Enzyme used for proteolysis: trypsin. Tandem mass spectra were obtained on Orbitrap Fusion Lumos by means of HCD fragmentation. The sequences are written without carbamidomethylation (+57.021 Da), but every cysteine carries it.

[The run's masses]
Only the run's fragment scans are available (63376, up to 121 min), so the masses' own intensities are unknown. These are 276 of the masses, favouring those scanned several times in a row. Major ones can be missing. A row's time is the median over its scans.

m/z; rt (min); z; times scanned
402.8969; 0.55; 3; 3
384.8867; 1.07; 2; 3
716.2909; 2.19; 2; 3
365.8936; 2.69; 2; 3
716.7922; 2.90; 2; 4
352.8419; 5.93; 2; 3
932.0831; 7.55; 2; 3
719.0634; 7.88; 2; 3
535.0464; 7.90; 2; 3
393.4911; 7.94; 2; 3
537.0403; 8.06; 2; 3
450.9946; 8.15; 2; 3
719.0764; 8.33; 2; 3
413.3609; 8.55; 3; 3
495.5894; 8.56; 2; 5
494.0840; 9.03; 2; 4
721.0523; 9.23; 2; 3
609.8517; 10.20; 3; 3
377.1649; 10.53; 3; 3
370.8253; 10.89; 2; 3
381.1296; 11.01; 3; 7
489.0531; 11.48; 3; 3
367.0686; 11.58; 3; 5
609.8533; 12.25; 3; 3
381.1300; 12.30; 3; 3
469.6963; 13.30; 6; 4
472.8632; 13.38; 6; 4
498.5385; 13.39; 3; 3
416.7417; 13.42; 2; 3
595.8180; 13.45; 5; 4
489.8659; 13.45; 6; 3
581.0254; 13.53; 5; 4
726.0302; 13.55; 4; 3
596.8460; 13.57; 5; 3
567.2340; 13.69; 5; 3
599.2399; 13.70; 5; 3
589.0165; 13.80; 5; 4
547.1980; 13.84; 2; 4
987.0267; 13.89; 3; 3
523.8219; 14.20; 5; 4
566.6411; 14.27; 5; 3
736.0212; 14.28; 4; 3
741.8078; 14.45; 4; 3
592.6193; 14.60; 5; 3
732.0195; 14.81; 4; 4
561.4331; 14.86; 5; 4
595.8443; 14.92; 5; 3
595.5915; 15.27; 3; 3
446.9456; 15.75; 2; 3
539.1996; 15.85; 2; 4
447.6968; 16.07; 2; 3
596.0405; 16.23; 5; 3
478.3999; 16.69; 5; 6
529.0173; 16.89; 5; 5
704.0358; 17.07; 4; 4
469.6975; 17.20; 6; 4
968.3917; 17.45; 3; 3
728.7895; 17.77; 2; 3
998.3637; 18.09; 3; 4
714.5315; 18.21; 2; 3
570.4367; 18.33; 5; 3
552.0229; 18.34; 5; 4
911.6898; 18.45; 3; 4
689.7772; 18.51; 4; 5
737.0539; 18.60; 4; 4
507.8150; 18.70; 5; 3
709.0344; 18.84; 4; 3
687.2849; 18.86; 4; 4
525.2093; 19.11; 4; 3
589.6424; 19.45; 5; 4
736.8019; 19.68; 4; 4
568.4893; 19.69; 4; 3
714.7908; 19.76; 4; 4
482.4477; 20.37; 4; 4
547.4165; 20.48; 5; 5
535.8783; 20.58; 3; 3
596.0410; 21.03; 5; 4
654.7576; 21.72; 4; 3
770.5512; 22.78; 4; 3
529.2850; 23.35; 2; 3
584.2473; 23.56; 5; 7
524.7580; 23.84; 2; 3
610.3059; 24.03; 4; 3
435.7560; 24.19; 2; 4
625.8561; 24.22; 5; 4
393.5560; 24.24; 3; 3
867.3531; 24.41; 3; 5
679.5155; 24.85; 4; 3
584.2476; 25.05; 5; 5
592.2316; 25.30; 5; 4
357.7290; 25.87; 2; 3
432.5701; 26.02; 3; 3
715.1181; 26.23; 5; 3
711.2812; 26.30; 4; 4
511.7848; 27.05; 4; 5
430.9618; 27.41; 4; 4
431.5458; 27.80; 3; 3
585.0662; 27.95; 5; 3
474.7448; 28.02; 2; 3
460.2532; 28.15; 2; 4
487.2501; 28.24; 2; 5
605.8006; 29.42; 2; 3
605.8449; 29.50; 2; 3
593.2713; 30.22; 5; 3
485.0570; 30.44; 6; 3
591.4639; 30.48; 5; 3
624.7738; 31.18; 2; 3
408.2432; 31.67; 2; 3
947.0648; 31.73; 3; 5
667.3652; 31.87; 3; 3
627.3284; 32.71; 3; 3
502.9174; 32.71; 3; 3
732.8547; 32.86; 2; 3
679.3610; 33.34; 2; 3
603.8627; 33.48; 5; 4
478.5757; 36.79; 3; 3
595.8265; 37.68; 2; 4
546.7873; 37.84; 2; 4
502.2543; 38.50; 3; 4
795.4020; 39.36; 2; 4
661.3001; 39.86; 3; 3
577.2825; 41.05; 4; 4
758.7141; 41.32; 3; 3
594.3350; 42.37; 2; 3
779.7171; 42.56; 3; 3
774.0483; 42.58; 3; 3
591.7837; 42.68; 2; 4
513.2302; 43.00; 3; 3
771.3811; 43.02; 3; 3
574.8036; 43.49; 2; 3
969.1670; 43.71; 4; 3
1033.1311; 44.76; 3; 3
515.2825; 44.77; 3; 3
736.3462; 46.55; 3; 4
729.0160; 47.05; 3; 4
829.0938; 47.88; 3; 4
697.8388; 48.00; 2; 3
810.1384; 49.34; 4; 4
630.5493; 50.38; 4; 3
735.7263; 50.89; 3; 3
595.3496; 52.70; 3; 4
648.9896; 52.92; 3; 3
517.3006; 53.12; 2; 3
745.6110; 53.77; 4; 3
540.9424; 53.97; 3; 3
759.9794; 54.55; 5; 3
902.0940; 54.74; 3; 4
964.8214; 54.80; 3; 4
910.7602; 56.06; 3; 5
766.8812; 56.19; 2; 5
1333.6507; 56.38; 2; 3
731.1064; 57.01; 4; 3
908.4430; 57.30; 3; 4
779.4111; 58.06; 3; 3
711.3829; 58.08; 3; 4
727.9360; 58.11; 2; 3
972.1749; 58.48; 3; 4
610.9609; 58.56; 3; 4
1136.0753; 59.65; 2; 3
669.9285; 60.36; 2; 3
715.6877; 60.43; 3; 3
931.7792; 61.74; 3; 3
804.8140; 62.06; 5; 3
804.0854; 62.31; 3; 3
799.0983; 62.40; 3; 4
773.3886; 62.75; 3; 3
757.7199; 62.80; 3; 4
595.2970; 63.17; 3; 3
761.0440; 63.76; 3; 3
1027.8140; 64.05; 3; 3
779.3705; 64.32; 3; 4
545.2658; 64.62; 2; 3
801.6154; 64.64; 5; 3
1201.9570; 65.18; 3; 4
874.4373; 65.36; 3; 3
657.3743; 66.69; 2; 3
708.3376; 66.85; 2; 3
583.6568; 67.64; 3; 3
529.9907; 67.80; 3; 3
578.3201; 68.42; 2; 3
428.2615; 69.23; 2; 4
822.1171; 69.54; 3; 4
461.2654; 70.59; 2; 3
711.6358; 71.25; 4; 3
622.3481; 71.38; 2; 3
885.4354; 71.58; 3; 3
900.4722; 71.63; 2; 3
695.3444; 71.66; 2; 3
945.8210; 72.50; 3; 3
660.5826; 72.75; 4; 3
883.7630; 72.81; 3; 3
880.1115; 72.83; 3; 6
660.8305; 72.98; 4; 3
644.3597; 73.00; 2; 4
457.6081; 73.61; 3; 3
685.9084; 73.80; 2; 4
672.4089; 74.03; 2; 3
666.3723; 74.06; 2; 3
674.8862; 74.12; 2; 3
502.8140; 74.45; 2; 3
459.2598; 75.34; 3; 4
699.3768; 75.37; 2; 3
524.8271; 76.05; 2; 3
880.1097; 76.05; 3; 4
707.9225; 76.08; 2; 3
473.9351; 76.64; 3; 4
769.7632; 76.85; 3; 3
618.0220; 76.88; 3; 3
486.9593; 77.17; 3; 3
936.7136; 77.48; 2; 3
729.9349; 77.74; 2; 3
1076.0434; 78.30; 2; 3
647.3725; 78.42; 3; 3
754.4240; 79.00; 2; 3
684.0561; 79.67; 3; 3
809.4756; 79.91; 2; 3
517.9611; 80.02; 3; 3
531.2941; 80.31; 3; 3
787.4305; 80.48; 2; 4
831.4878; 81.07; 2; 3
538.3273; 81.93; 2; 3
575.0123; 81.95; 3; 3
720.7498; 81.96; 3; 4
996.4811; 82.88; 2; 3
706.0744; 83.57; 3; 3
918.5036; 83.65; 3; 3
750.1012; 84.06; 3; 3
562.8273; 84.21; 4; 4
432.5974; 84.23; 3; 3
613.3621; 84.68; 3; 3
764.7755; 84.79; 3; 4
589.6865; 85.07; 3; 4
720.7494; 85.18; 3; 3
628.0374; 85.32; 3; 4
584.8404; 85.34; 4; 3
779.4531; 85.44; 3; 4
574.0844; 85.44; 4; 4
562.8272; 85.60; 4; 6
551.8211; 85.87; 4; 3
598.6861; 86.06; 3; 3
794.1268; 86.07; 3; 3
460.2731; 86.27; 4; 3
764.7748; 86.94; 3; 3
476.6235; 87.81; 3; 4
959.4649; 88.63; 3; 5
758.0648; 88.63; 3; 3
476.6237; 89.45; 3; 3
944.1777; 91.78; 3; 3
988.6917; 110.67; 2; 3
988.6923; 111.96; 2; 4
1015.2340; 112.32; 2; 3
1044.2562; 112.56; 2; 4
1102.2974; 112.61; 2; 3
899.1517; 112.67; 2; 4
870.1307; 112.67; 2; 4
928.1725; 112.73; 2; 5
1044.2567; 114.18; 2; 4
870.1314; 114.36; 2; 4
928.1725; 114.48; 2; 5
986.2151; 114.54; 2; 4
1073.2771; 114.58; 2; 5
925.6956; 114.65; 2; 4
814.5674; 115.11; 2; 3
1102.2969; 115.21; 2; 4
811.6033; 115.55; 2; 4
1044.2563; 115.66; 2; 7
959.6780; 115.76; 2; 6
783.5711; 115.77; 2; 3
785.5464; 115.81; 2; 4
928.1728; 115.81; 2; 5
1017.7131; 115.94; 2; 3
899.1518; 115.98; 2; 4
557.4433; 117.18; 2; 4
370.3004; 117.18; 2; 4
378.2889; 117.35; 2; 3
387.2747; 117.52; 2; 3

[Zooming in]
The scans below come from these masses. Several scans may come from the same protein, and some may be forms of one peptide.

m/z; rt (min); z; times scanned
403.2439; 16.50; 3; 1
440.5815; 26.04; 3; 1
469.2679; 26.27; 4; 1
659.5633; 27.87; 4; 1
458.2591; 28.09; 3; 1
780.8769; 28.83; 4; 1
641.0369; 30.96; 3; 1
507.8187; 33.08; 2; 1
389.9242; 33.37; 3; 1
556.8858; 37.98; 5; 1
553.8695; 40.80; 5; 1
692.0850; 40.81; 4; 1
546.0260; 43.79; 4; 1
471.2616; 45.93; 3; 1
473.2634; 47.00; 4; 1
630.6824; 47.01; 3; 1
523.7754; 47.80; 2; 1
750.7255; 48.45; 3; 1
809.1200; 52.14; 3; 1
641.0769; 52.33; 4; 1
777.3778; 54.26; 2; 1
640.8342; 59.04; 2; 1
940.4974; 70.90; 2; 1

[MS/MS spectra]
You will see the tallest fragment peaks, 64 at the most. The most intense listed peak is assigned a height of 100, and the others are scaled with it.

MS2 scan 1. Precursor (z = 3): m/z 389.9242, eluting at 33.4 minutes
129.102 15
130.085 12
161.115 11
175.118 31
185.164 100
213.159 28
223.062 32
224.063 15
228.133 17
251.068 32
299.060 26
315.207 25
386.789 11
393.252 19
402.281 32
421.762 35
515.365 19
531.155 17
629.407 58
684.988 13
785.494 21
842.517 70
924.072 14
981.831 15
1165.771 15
Identified fragments:
175.118 y1 +R
402.281 y3 +VK
515.365 y4 +L
629.407 y5 +N
315.207 y5²⁺
785.494 y7 +GV
393.252 y7²⁺
842.517 y8 +G
421.762 y8²⁺
213.159 b2 +LV
185.164 a2
228.133 int(NL)
Candidate: LVIGGVNLVKR
Reliability: confident

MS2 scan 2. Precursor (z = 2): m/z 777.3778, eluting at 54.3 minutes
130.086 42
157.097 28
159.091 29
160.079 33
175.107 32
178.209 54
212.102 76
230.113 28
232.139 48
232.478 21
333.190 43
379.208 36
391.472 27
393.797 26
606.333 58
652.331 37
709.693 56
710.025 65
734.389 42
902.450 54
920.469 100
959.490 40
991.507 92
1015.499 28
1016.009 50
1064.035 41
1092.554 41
Identified fragments:
232.139 y2 +GR
379.208 y3 +F
606.333 y5 +NL
734.389 y6 +Q
920.469 y7 +W
991.507 y8 +A
1092.554 y9 +T
652.331 y11-H2O²⁺
159.091 Imm-W
Candidate: MTTQTAWQNLFGR
Reliability: confident

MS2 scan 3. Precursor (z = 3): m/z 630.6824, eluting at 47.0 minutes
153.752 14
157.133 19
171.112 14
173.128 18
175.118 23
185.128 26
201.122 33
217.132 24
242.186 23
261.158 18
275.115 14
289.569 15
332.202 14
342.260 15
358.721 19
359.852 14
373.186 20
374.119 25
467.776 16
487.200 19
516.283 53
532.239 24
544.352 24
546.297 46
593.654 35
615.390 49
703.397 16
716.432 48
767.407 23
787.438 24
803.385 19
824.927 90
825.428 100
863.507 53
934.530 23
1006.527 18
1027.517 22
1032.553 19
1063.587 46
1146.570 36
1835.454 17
Identified fragments:
175.118 y1 +R
544.352 y4 +LQK
615.390 y5 +A
716.432 y6 +T
358.721 y6²⁺
863.507 y7 +F
934.530 y8 +A
467.776 y8²⁺
1063.587 y9 +E
767.407 y13²⁺
824.927 y14²⁺ +D
242.186 b2 +IK
1027.517 b9
374.119 int(DEE)
487.200 int(DEEL)
825.428 y14²⁺ 13C
Candidate: IKDEELVEAFTALQKR
Reliability: confident

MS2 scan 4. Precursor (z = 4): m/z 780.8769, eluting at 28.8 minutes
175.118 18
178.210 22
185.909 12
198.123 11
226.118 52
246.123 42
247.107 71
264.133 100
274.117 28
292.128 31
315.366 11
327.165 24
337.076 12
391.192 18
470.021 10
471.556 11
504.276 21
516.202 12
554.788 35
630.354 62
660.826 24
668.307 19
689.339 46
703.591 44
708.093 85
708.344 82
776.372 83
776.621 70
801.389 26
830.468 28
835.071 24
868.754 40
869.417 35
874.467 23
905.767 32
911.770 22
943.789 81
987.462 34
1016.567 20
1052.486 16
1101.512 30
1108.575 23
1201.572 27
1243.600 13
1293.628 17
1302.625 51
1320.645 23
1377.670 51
Identified fragments:
175.118 y1 +R
391.192 y3 +SE
504.276 y4 +L
874.467 y7 +NQK
1108.575 y9 +AY
554.788 y9²⁺
1320.645 y11 +PD
660.826 y11²⁺
1377.670 y12 +G
689.339 y12²⁺
987.462 y18²⁺
1101.512 y20²⁺ +VE
1201.572 y22²⁺ +TV
801.389 y22³⁺
835.071 y23³⁺ +T
1302.625 y24²⁺ +T
868.754 y24³⁺
943.789 y26³⁺ +PQ
708.093 y26⁴⁺
292.128 b2 +QY
1243.600 y23-NH3²⁺
1293.628 y24-H2O²⁺
274.117 b2-H2O
264.133 a2
776.372 precursor-H2O⁴⁺
776.621 precursor-NH3⁴⁺
198.123 int(PQ-CO)
226.118 int(PQ)
327.165 int(PQT)
708.344 y26⁴⁺ 13C
Candidate: QYPQTTTVVEGHTDSVGPDAYNQKLSER
Reliability: probable

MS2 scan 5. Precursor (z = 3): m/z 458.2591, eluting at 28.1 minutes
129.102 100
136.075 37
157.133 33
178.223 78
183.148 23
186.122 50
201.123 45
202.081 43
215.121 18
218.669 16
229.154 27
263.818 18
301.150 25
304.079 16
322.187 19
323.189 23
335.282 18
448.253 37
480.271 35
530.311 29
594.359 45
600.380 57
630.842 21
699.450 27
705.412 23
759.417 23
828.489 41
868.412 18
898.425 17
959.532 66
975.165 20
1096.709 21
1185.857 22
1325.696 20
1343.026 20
Identified fragments:
600.380 y5
699.450 y6 +V
828.489 y7 +E
959.532 y8 +M
480.271 y8²⁺
201.123 b2 +LS
129.102 y1-H2O
301.150 int(SNV)
Candidate: LSNVMEVPRVTK
Reliability: probable

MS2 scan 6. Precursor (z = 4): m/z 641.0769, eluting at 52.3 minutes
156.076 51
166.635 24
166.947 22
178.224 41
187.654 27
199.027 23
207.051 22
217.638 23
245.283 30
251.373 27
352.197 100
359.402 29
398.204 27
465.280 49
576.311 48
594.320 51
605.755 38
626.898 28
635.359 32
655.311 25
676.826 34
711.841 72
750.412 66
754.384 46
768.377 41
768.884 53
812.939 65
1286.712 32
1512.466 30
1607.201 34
Identified fragments:
156.076 y1 +H
352.197 y3 +PV
465.280 y4 +L
594.320 y5 +E
750.412 y7 +GV
711.841 b12²⁺
768.377 b13²⁺ +L
576.311 y5-H2O
768.884 b13²⁺ 13C
Candidate: AIQCHNKQELEALFEGVELPVH
Reliability: probable

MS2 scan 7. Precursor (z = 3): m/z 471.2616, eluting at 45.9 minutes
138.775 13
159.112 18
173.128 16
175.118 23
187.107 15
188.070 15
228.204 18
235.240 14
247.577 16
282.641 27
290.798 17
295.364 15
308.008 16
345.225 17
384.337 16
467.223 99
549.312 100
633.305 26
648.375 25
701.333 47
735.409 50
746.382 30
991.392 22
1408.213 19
Identified fragments:
175.118 y1 +R
345.225 y3 +GI
549.312 y5 +GF
648.375 y6 +V
735.409 y7 +S
467.223 b4
282.641 b5²⁺ +P
746.382 b7-H2O
159.112 int(SV-CO)
187.107 int(SV)
Candidate: HTDLPISVGFGIR
Reliability: confident

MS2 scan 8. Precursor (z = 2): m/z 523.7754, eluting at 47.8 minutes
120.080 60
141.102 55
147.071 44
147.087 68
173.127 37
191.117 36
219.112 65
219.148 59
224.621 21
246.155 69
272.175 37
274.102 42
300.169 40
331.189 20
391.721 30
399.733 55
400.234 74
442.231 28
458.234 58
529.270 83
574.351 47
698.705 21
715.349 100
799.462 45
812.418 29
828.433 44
Identified fragments:
246.155 y2 +AR
458.234 y4 +PD
529.270 y5 +A
715.349 y6 +W
828.433 y7 +L
219.112 b2 +FA
191.117 a2
272.175 int(LW-CO)
300.169 int(LW)
120.080 Imm-F
Candidate: FALWAPDAR
Reliability: confident

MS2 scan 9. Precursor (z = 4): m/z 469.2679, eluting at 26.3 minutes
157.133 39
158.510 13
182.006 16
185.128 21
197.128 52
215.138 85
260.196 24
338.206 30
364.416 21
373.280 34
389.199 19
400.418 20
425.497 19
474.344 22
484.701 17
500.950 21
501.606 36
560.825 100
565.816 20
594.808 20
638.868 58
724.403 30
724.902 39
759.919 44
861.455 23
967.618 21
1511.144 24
Identified fragments:
260.196 y2 +LK
373.280 y3 +L
560.825 y10²⁺
638.868 y12²⁺ +GV
724.403 y14²⁺ +GN
759.919 y15²⁺ +A
338.206 b3-H2O
215.138 a2
157.133 int(IA-CO)
185.128 int(IA)
724.902 y14²⁺ 13C
Candidate: EIIAGNGVGPNKDHVLLK
Reliability: probable

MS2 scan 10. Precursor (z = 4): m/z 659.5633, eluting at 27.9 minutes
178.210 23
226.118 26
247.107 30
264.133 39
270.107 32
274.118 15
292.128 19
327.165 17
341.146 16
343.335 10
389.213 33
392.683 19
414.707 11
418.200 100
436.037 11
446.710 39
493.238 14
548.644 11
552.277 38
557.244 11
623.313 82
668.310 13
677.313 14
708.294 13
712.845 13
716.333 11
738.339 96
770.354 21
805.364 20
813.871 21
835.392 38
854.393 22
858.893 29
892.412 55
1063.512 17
Relative to scan 4, this peptide measures about 485.25 Da lighter. Recurring here: that scan's b2. Shifted by that mass, divided by the ion's charge: scan 4's y7 to 389.213 (y3 here), y9 to 623.313 (y5 here), y11 to 835.392 (y7 here), y11²⁺ to 418.200 (y7²⁺ here), y12 to 892.412 (y8 here).
Identified fragments:
389.213 y3 +NQK
552.277 y4 +Y
623.313 y5 +A
738.339 y6 +D
835.392 y7 +P
418.200 y7²⁺
892.412 y8 +G
446.710 y8²⁺
716.333 y13²⁺
858.893 y16²⁺ +VEG
292.128 b2 +QY
274.118 b2-H2O
712.845 b13-H2O²⁺
770.354 b14-H2O²⁺
813.871 b15-H2O²⁺
264.133 a2
226.118 int(PQ)
270.107 int(GPD)
327.165 int(PQT)
341.146 int(GPDA)
Candidate: QYPQTTTVVEGHTDSVGPDAYNQK
Reliability: probable

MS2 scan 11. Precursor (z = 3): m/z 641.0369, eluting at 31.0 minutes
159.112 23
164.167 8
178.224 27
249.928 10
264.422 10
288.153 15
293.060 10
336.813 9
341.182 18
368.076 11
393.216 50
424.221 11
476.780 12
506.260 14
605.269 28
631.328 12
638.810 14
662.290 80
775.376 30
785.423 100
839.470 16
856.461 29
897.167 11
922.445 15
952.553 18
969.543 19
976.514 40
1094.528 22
Identified fragments:
785.423 y7
393.216 y7²⁺
856.461 y8 +A
969.543 y9 +L
839.470 b9
952.553 b10 +I
476.780 b10²⁺
Candidate: LKAGVNANAILAPQQGVTR
Reliability: possible

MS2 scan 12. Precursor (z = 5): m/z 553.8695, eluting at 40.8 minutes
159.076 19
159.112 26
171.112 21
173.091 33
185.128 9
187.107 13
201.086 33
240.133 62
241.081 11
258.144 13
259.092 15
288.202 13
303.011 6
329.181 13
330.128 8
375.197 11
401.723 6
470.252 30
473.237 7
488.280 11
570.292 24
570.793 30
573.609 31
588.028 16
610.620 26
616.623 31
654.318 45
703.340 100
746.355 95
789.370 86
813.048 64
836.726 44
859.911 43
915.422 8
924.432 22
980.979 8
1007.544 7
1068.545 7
Identified fragments:
375.197 y3 +AER
488.280 y4 +L
401.723 y7²⁺ +ADK
470.252 y8²⁺ +H
1068.545 y9 +E
570.292 y10²⁺ +A
859.911 y15²⁺
573.609 y15³⁺
924.432 y16²⁺ +E
616.623 y16³⁺
980.979 y17²⁺ +L
654.318 y17³⁺
703.340 y18³⁺ +F
746.355 y19³⁺ +E
789.370 y20³⁺ +E
813.048 y21³⁺ +A
836.726 y22³⁺ +A
159.076 b2 +AS
258.144 b3 +V
329.181 b4 +A
915.422 y16-H2O²⁺
240.133 b3-H2O
159.112 int(SV-CO)
171.112 int(VA)
173.091 int(AE-CO)
185.128 int(LA)
187.107 int(SV)
201.086 int(AE)
241.081 int(EE-H2O)
259.092 int(EE)
330.128 int(AEE)
570.793 y10²⁺ 13C
Candidate: ASVAAEEFLEHANQEAEHADKLAER
Reliability: confident

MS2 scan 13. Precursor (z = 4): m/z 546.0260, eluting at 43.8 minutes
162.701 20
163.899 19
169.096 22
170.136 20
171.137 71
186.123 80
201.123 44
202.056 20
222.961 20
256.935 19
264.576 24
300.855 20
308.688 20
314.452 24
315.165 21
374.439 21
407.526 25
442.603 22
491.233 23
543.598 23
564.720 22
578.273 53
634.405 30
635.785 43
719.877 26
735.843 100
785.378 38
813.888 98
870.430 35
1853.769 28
Identified fragments:
578.273 y9²⁺
635.785 y10²⁺ +D
735.843 y12²⁺ +SI
785.378 y13²⁺ +V
813.888 y14²⁺ +G
870.430 y15²⁺ +I
186.123 a2
315.165 a3
201.123 int(SI)
Candidate: NVEVIGVSIDSHFTHNAWR
Reliability: probable

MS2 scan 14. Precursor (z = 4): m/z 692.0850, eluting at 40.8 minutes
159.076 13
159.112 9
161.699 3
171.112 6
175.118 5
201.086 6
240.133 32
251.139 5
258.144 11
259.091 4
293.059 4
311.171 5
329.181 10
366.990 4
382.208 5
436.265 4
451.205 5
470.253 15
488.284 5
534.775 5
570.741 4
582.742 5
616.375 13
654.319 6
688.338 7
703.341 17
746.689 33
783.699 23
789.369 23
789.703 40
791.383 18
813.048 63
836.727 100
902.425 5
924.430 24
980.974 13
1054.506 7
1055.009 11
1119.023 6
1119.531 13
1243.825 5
The same neutral mass as scan 12, in a different charge state and at about the same time. The peaks in common include that scan's y8²⁺, y16²⁺, y17²⁺, y17³⁺, y18³⁺, y20³⁺, y21³⁺ and y22³⁺.
Identified fragments:
175.118 y1 +R
488.284 y4 +LAE
616.375 y5 +K
470.253 y8²⁺ +HAD
534.775 y9²⁺ +E
791.383 y14²⁺
924.430 y16²⁺ +EH
980.974 y17²⁺ +L
654.319 y17³⁺
1054.506 y18²⁺ +F
703.341 y18³⁺
1119.023 y19²⁺ +E
789.369 y20³⁺ +E
813.048 y21³⁺ +A
836.727 y22³⁺ +A
159.076 b2 +AS
258.144 b3 +V
329.181 b4 +A
240.133 b3-H2O
311.171 b4-H2O
382.208 b5-H2O
171.112 int(VA)
201.086 int(AE)
259.091 int(EE)
451.205 int(HANQ)
789.703 y20³⁺ 13C
1055.009 y18²⁺ 13C
1119.531 y19²⁺ 13C
Candidate: ASVAAEEFLEHANQEAEHADKLAER
Reliability: confident

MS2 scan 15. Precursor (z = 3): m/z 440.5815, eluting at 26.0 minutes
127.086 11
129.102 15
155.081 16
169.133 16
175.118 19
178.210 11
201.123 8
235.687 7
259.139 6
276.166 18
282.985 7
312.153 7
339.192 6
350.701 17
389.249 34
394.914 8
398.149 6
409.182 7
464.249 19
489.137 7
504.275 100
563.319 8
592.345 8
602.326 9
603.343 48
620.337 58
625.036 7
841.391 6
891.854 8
Identified fragments:
175.118 y1 +R
276.166 y2 +T
389.249 y3 +I
504.275 b4
259.139 y2-NH3
Candidate: KVEFQDAIITR
Reliability: likely

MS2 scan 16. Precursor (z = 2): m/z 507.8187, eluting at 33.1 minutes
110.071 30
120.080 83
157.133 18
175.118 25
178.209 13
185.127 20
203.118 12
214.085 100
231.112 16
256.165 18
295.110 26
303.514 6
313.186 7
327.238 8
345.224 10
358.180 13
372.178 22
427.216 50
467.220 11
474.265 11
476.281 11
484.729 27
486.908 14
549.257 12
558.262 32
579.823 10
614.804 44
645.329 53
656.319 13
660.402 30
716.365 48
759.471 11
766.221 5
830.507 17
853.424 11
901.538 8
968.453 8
Identified fragments:
175.118 y1 +R
476.281 y4 +TVT
660.402 y6 +AL
759.471 y7 +V
830.507 y8 +A
901.538 y9 +A
185.127 b2 +IA
256.165 b3 +A
157.133 a2
Candidate: IAAVALTVTR
Reliability: confident
Probably mixed in: FM[Oxidation]IFDHAGNEVAR [z=3] - b2 295.110, y3 345.224, y4 474.265, y6 645.329, y7 716.365, y8 853.424, y9 968.453

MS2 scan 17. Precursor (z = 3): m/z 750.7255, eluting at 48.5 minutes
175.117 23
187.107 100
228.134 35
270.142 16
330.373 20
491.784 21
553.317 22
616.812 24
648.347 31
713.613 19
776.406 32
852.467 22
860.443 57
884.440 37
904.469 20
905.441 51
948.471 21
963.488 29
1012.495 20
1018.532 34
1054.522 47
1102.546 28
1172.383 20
Identified fragments:
175.117 y1 +R
648.347 y6
776.406 y7 +Q
905.441 y8 +E
1018.532 y9 +L
963.488 b10
616.812 b13²⁺ +PAT
1102.546 y10-NH3
270.142 int(PAT)
Candidate: GVDHVIEVGGPATLEQSMIAAR
Reliability: probable

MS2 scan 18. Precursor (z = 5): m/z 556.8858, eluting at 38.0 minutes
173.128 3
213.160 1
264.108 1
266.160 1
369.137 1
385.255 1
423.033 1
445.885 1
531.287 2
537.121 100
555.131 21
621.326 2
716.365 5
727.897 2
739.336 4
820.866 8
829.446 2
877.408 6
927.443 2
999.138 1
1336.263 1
Identified fragments:
531.287 y4
716.365 y6 +NA
829.446 y7 +I
266.160 b2 +HK
739.336 b13²⁺
820.866 b14²⁺ +Y
877.408 b15²⁺ +I
Candidate: HKPEYTPHVDTGDYIVVINAEQVR
Reliability: probable

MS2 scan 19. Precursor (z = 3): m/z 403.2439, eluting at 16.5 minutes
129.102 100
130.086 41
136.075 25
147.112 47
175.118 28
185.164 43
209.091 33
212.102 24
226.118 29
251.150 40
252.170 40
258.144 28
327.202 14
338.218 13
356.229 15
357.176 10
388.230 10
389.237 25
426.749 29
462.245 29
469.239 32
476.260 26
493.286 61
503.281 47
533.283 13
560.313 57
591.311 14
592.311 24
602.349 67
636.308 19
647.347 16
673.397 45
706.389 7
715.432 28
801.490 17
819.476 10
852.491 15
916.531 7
Identified fragments:
147.112 y1 +K
389.237 y3 +LE
503.281 y4 +N
602.349 y5 +V
715.432 y6 +I
852.491 y7 +H
426.749 y7²⁺
356.229 b3 +NKI
493.286 b4 +H
819.476 b7 +IVN
129.102 y1-H2O
130.086 y1-NH3
258.144 y2-H2O
226.118 b2-NH3
338.218 b3-H2O
476.260 b4-NH3
251.150 int(IH)
327.202 int(IVN)
357.176 int(NLE)
Candidate: NKIHIVNLEK
Reliability: confident

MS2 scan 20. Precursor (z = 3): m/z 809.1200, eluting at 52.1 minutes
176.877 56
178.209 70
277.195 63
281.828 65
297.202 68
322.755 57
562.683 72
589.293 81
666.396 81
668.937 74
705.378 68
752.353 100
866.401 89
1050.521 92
Identified fragments:
589.293 y6
752.353 y7 +Y
866.401 y8 +N
1050.521 y10 +AL
Candidate: QLAAKPQLPITTLALNYADAGQK
Reliability: possible

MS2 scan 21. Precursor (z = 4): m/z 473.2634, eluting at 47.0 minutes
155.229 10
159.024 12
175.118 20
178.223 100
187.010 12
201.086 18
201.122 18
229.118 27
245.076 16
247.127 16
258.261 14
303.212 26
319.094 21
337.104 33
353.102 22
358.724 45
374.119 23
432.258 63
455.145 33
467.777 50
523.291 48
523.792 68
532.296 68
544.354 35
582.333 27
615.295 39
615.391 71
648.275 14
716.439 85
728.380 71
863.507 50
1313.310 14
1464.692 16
Same neutral mass as scan 3, in a different charge state and at about the same time. The peaks in common include scan 3's y1, y4, y5, y6, y6²⁺, y7 and y8²⁺.
Identified fragments:
175.118 y1 +R
303.212 y2 +K
544.354 y4 +LQ
615.391 y5 +A
716.439 y6 +T
358.724 y6²⁺
863.507 y7 +F
432.258 y7²⁺
467.777 y8²⁺ +A
532.296 y9²⁺ +E
615.295 b5
728.380 b6 +L
523.291 y9-H2O²⁺
201.086 int(EA)
201.122 int(VE-CO)
229.118 int(VE)
245.076 int(DE)
374.119 int(DEE)
Candidate: IKDEELVEAFTALQKR
Reliability: confident

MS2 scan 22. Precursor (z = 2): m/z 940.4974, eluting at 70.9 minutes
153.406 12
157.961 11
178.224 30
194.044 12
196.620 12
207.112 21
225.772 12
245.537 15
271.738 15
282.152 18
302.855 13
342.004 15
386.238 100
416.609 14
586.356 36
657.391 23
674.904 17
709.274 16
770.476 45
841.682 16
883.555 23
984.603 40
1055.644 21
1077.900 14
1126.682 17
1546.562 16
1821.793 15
Identified fragments:
386.238 y4
586.356 y6 +SL
657.391 y7 +A
770.476 y8 +L
883.555 y9 +L
984.603 y10 +T
1055.644 y11 +A
1126.682 y12 +A
207.112 a2
Candidate: AYNFEEAATLLASLPAAK
Reliability: probable

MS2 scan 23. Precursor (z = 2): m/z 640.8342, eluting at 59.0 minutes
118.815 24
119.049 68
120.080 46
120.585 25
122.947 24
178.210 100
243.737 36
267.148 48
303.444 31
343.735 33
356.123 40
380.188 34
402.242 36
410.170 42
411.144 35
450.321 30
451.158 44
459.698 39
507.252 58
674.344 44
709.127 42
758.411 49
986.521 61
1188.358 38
Identified fragments:
402.242 y4
758.411 y7 +NEL
986.521 y9 +DI
410.170 b3 +FFD
267.148 a2
120.080 Imm-F
Candidate: FFDINELGGLR
Reliability: probable

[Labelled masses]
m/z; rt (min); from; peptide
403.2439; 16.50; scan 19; NKIHIVNLEK
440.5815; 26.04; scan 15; KVEFQDAIITR (uncertain)
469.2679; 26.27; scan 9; EIIAGNGVGPNKDHVLLK
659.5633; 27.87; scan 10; QYPQTTTVVEGHTDSVGPDAYNQK
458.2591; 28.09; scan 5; LSNVMEVPRVTK
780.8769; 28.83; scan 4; QYPQTTTVVEGHTDSVGPDAYNQKLSER
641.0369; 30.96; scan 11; LKAGVNANAILAPQQGVTR (uncertain)
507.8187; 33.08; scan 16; IAAVALTVTR
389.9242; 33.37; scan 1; LVIGGVNLVKR
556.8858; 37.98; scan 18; HKPEYTPHVDTGDYIVVINAEQVR
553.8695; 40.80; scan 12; ASVAAEEFLEHANQEAEHADKLAER
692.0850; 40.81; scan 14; ASVAAEEFLEHANQEAEHADKLAER
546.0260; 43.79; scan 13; NVEVIGVSIDSHFTHNAWR
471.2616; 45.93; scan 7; HTDLPISVGFGIR
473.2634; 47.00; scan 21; IKDEELVEAFTALQKR
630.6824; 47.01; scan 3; IKDEELVEAFTALQKR
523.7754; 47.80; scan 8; FALWAPDAR
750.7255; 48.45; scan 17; GVDHVIEVGGPATLEQSMIAAR
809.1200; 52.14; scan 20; QLAAKPQLPITTLALNYADAGQK (uncertain)
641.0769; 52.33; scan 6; AIQCHNKQELEALFEGVELPVH
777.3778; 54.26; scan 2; MTTQTAWQNLFGR
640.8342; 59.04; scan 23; FFDINELGGLR
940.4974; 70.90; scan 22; AYNFEEAATLLASLPAAK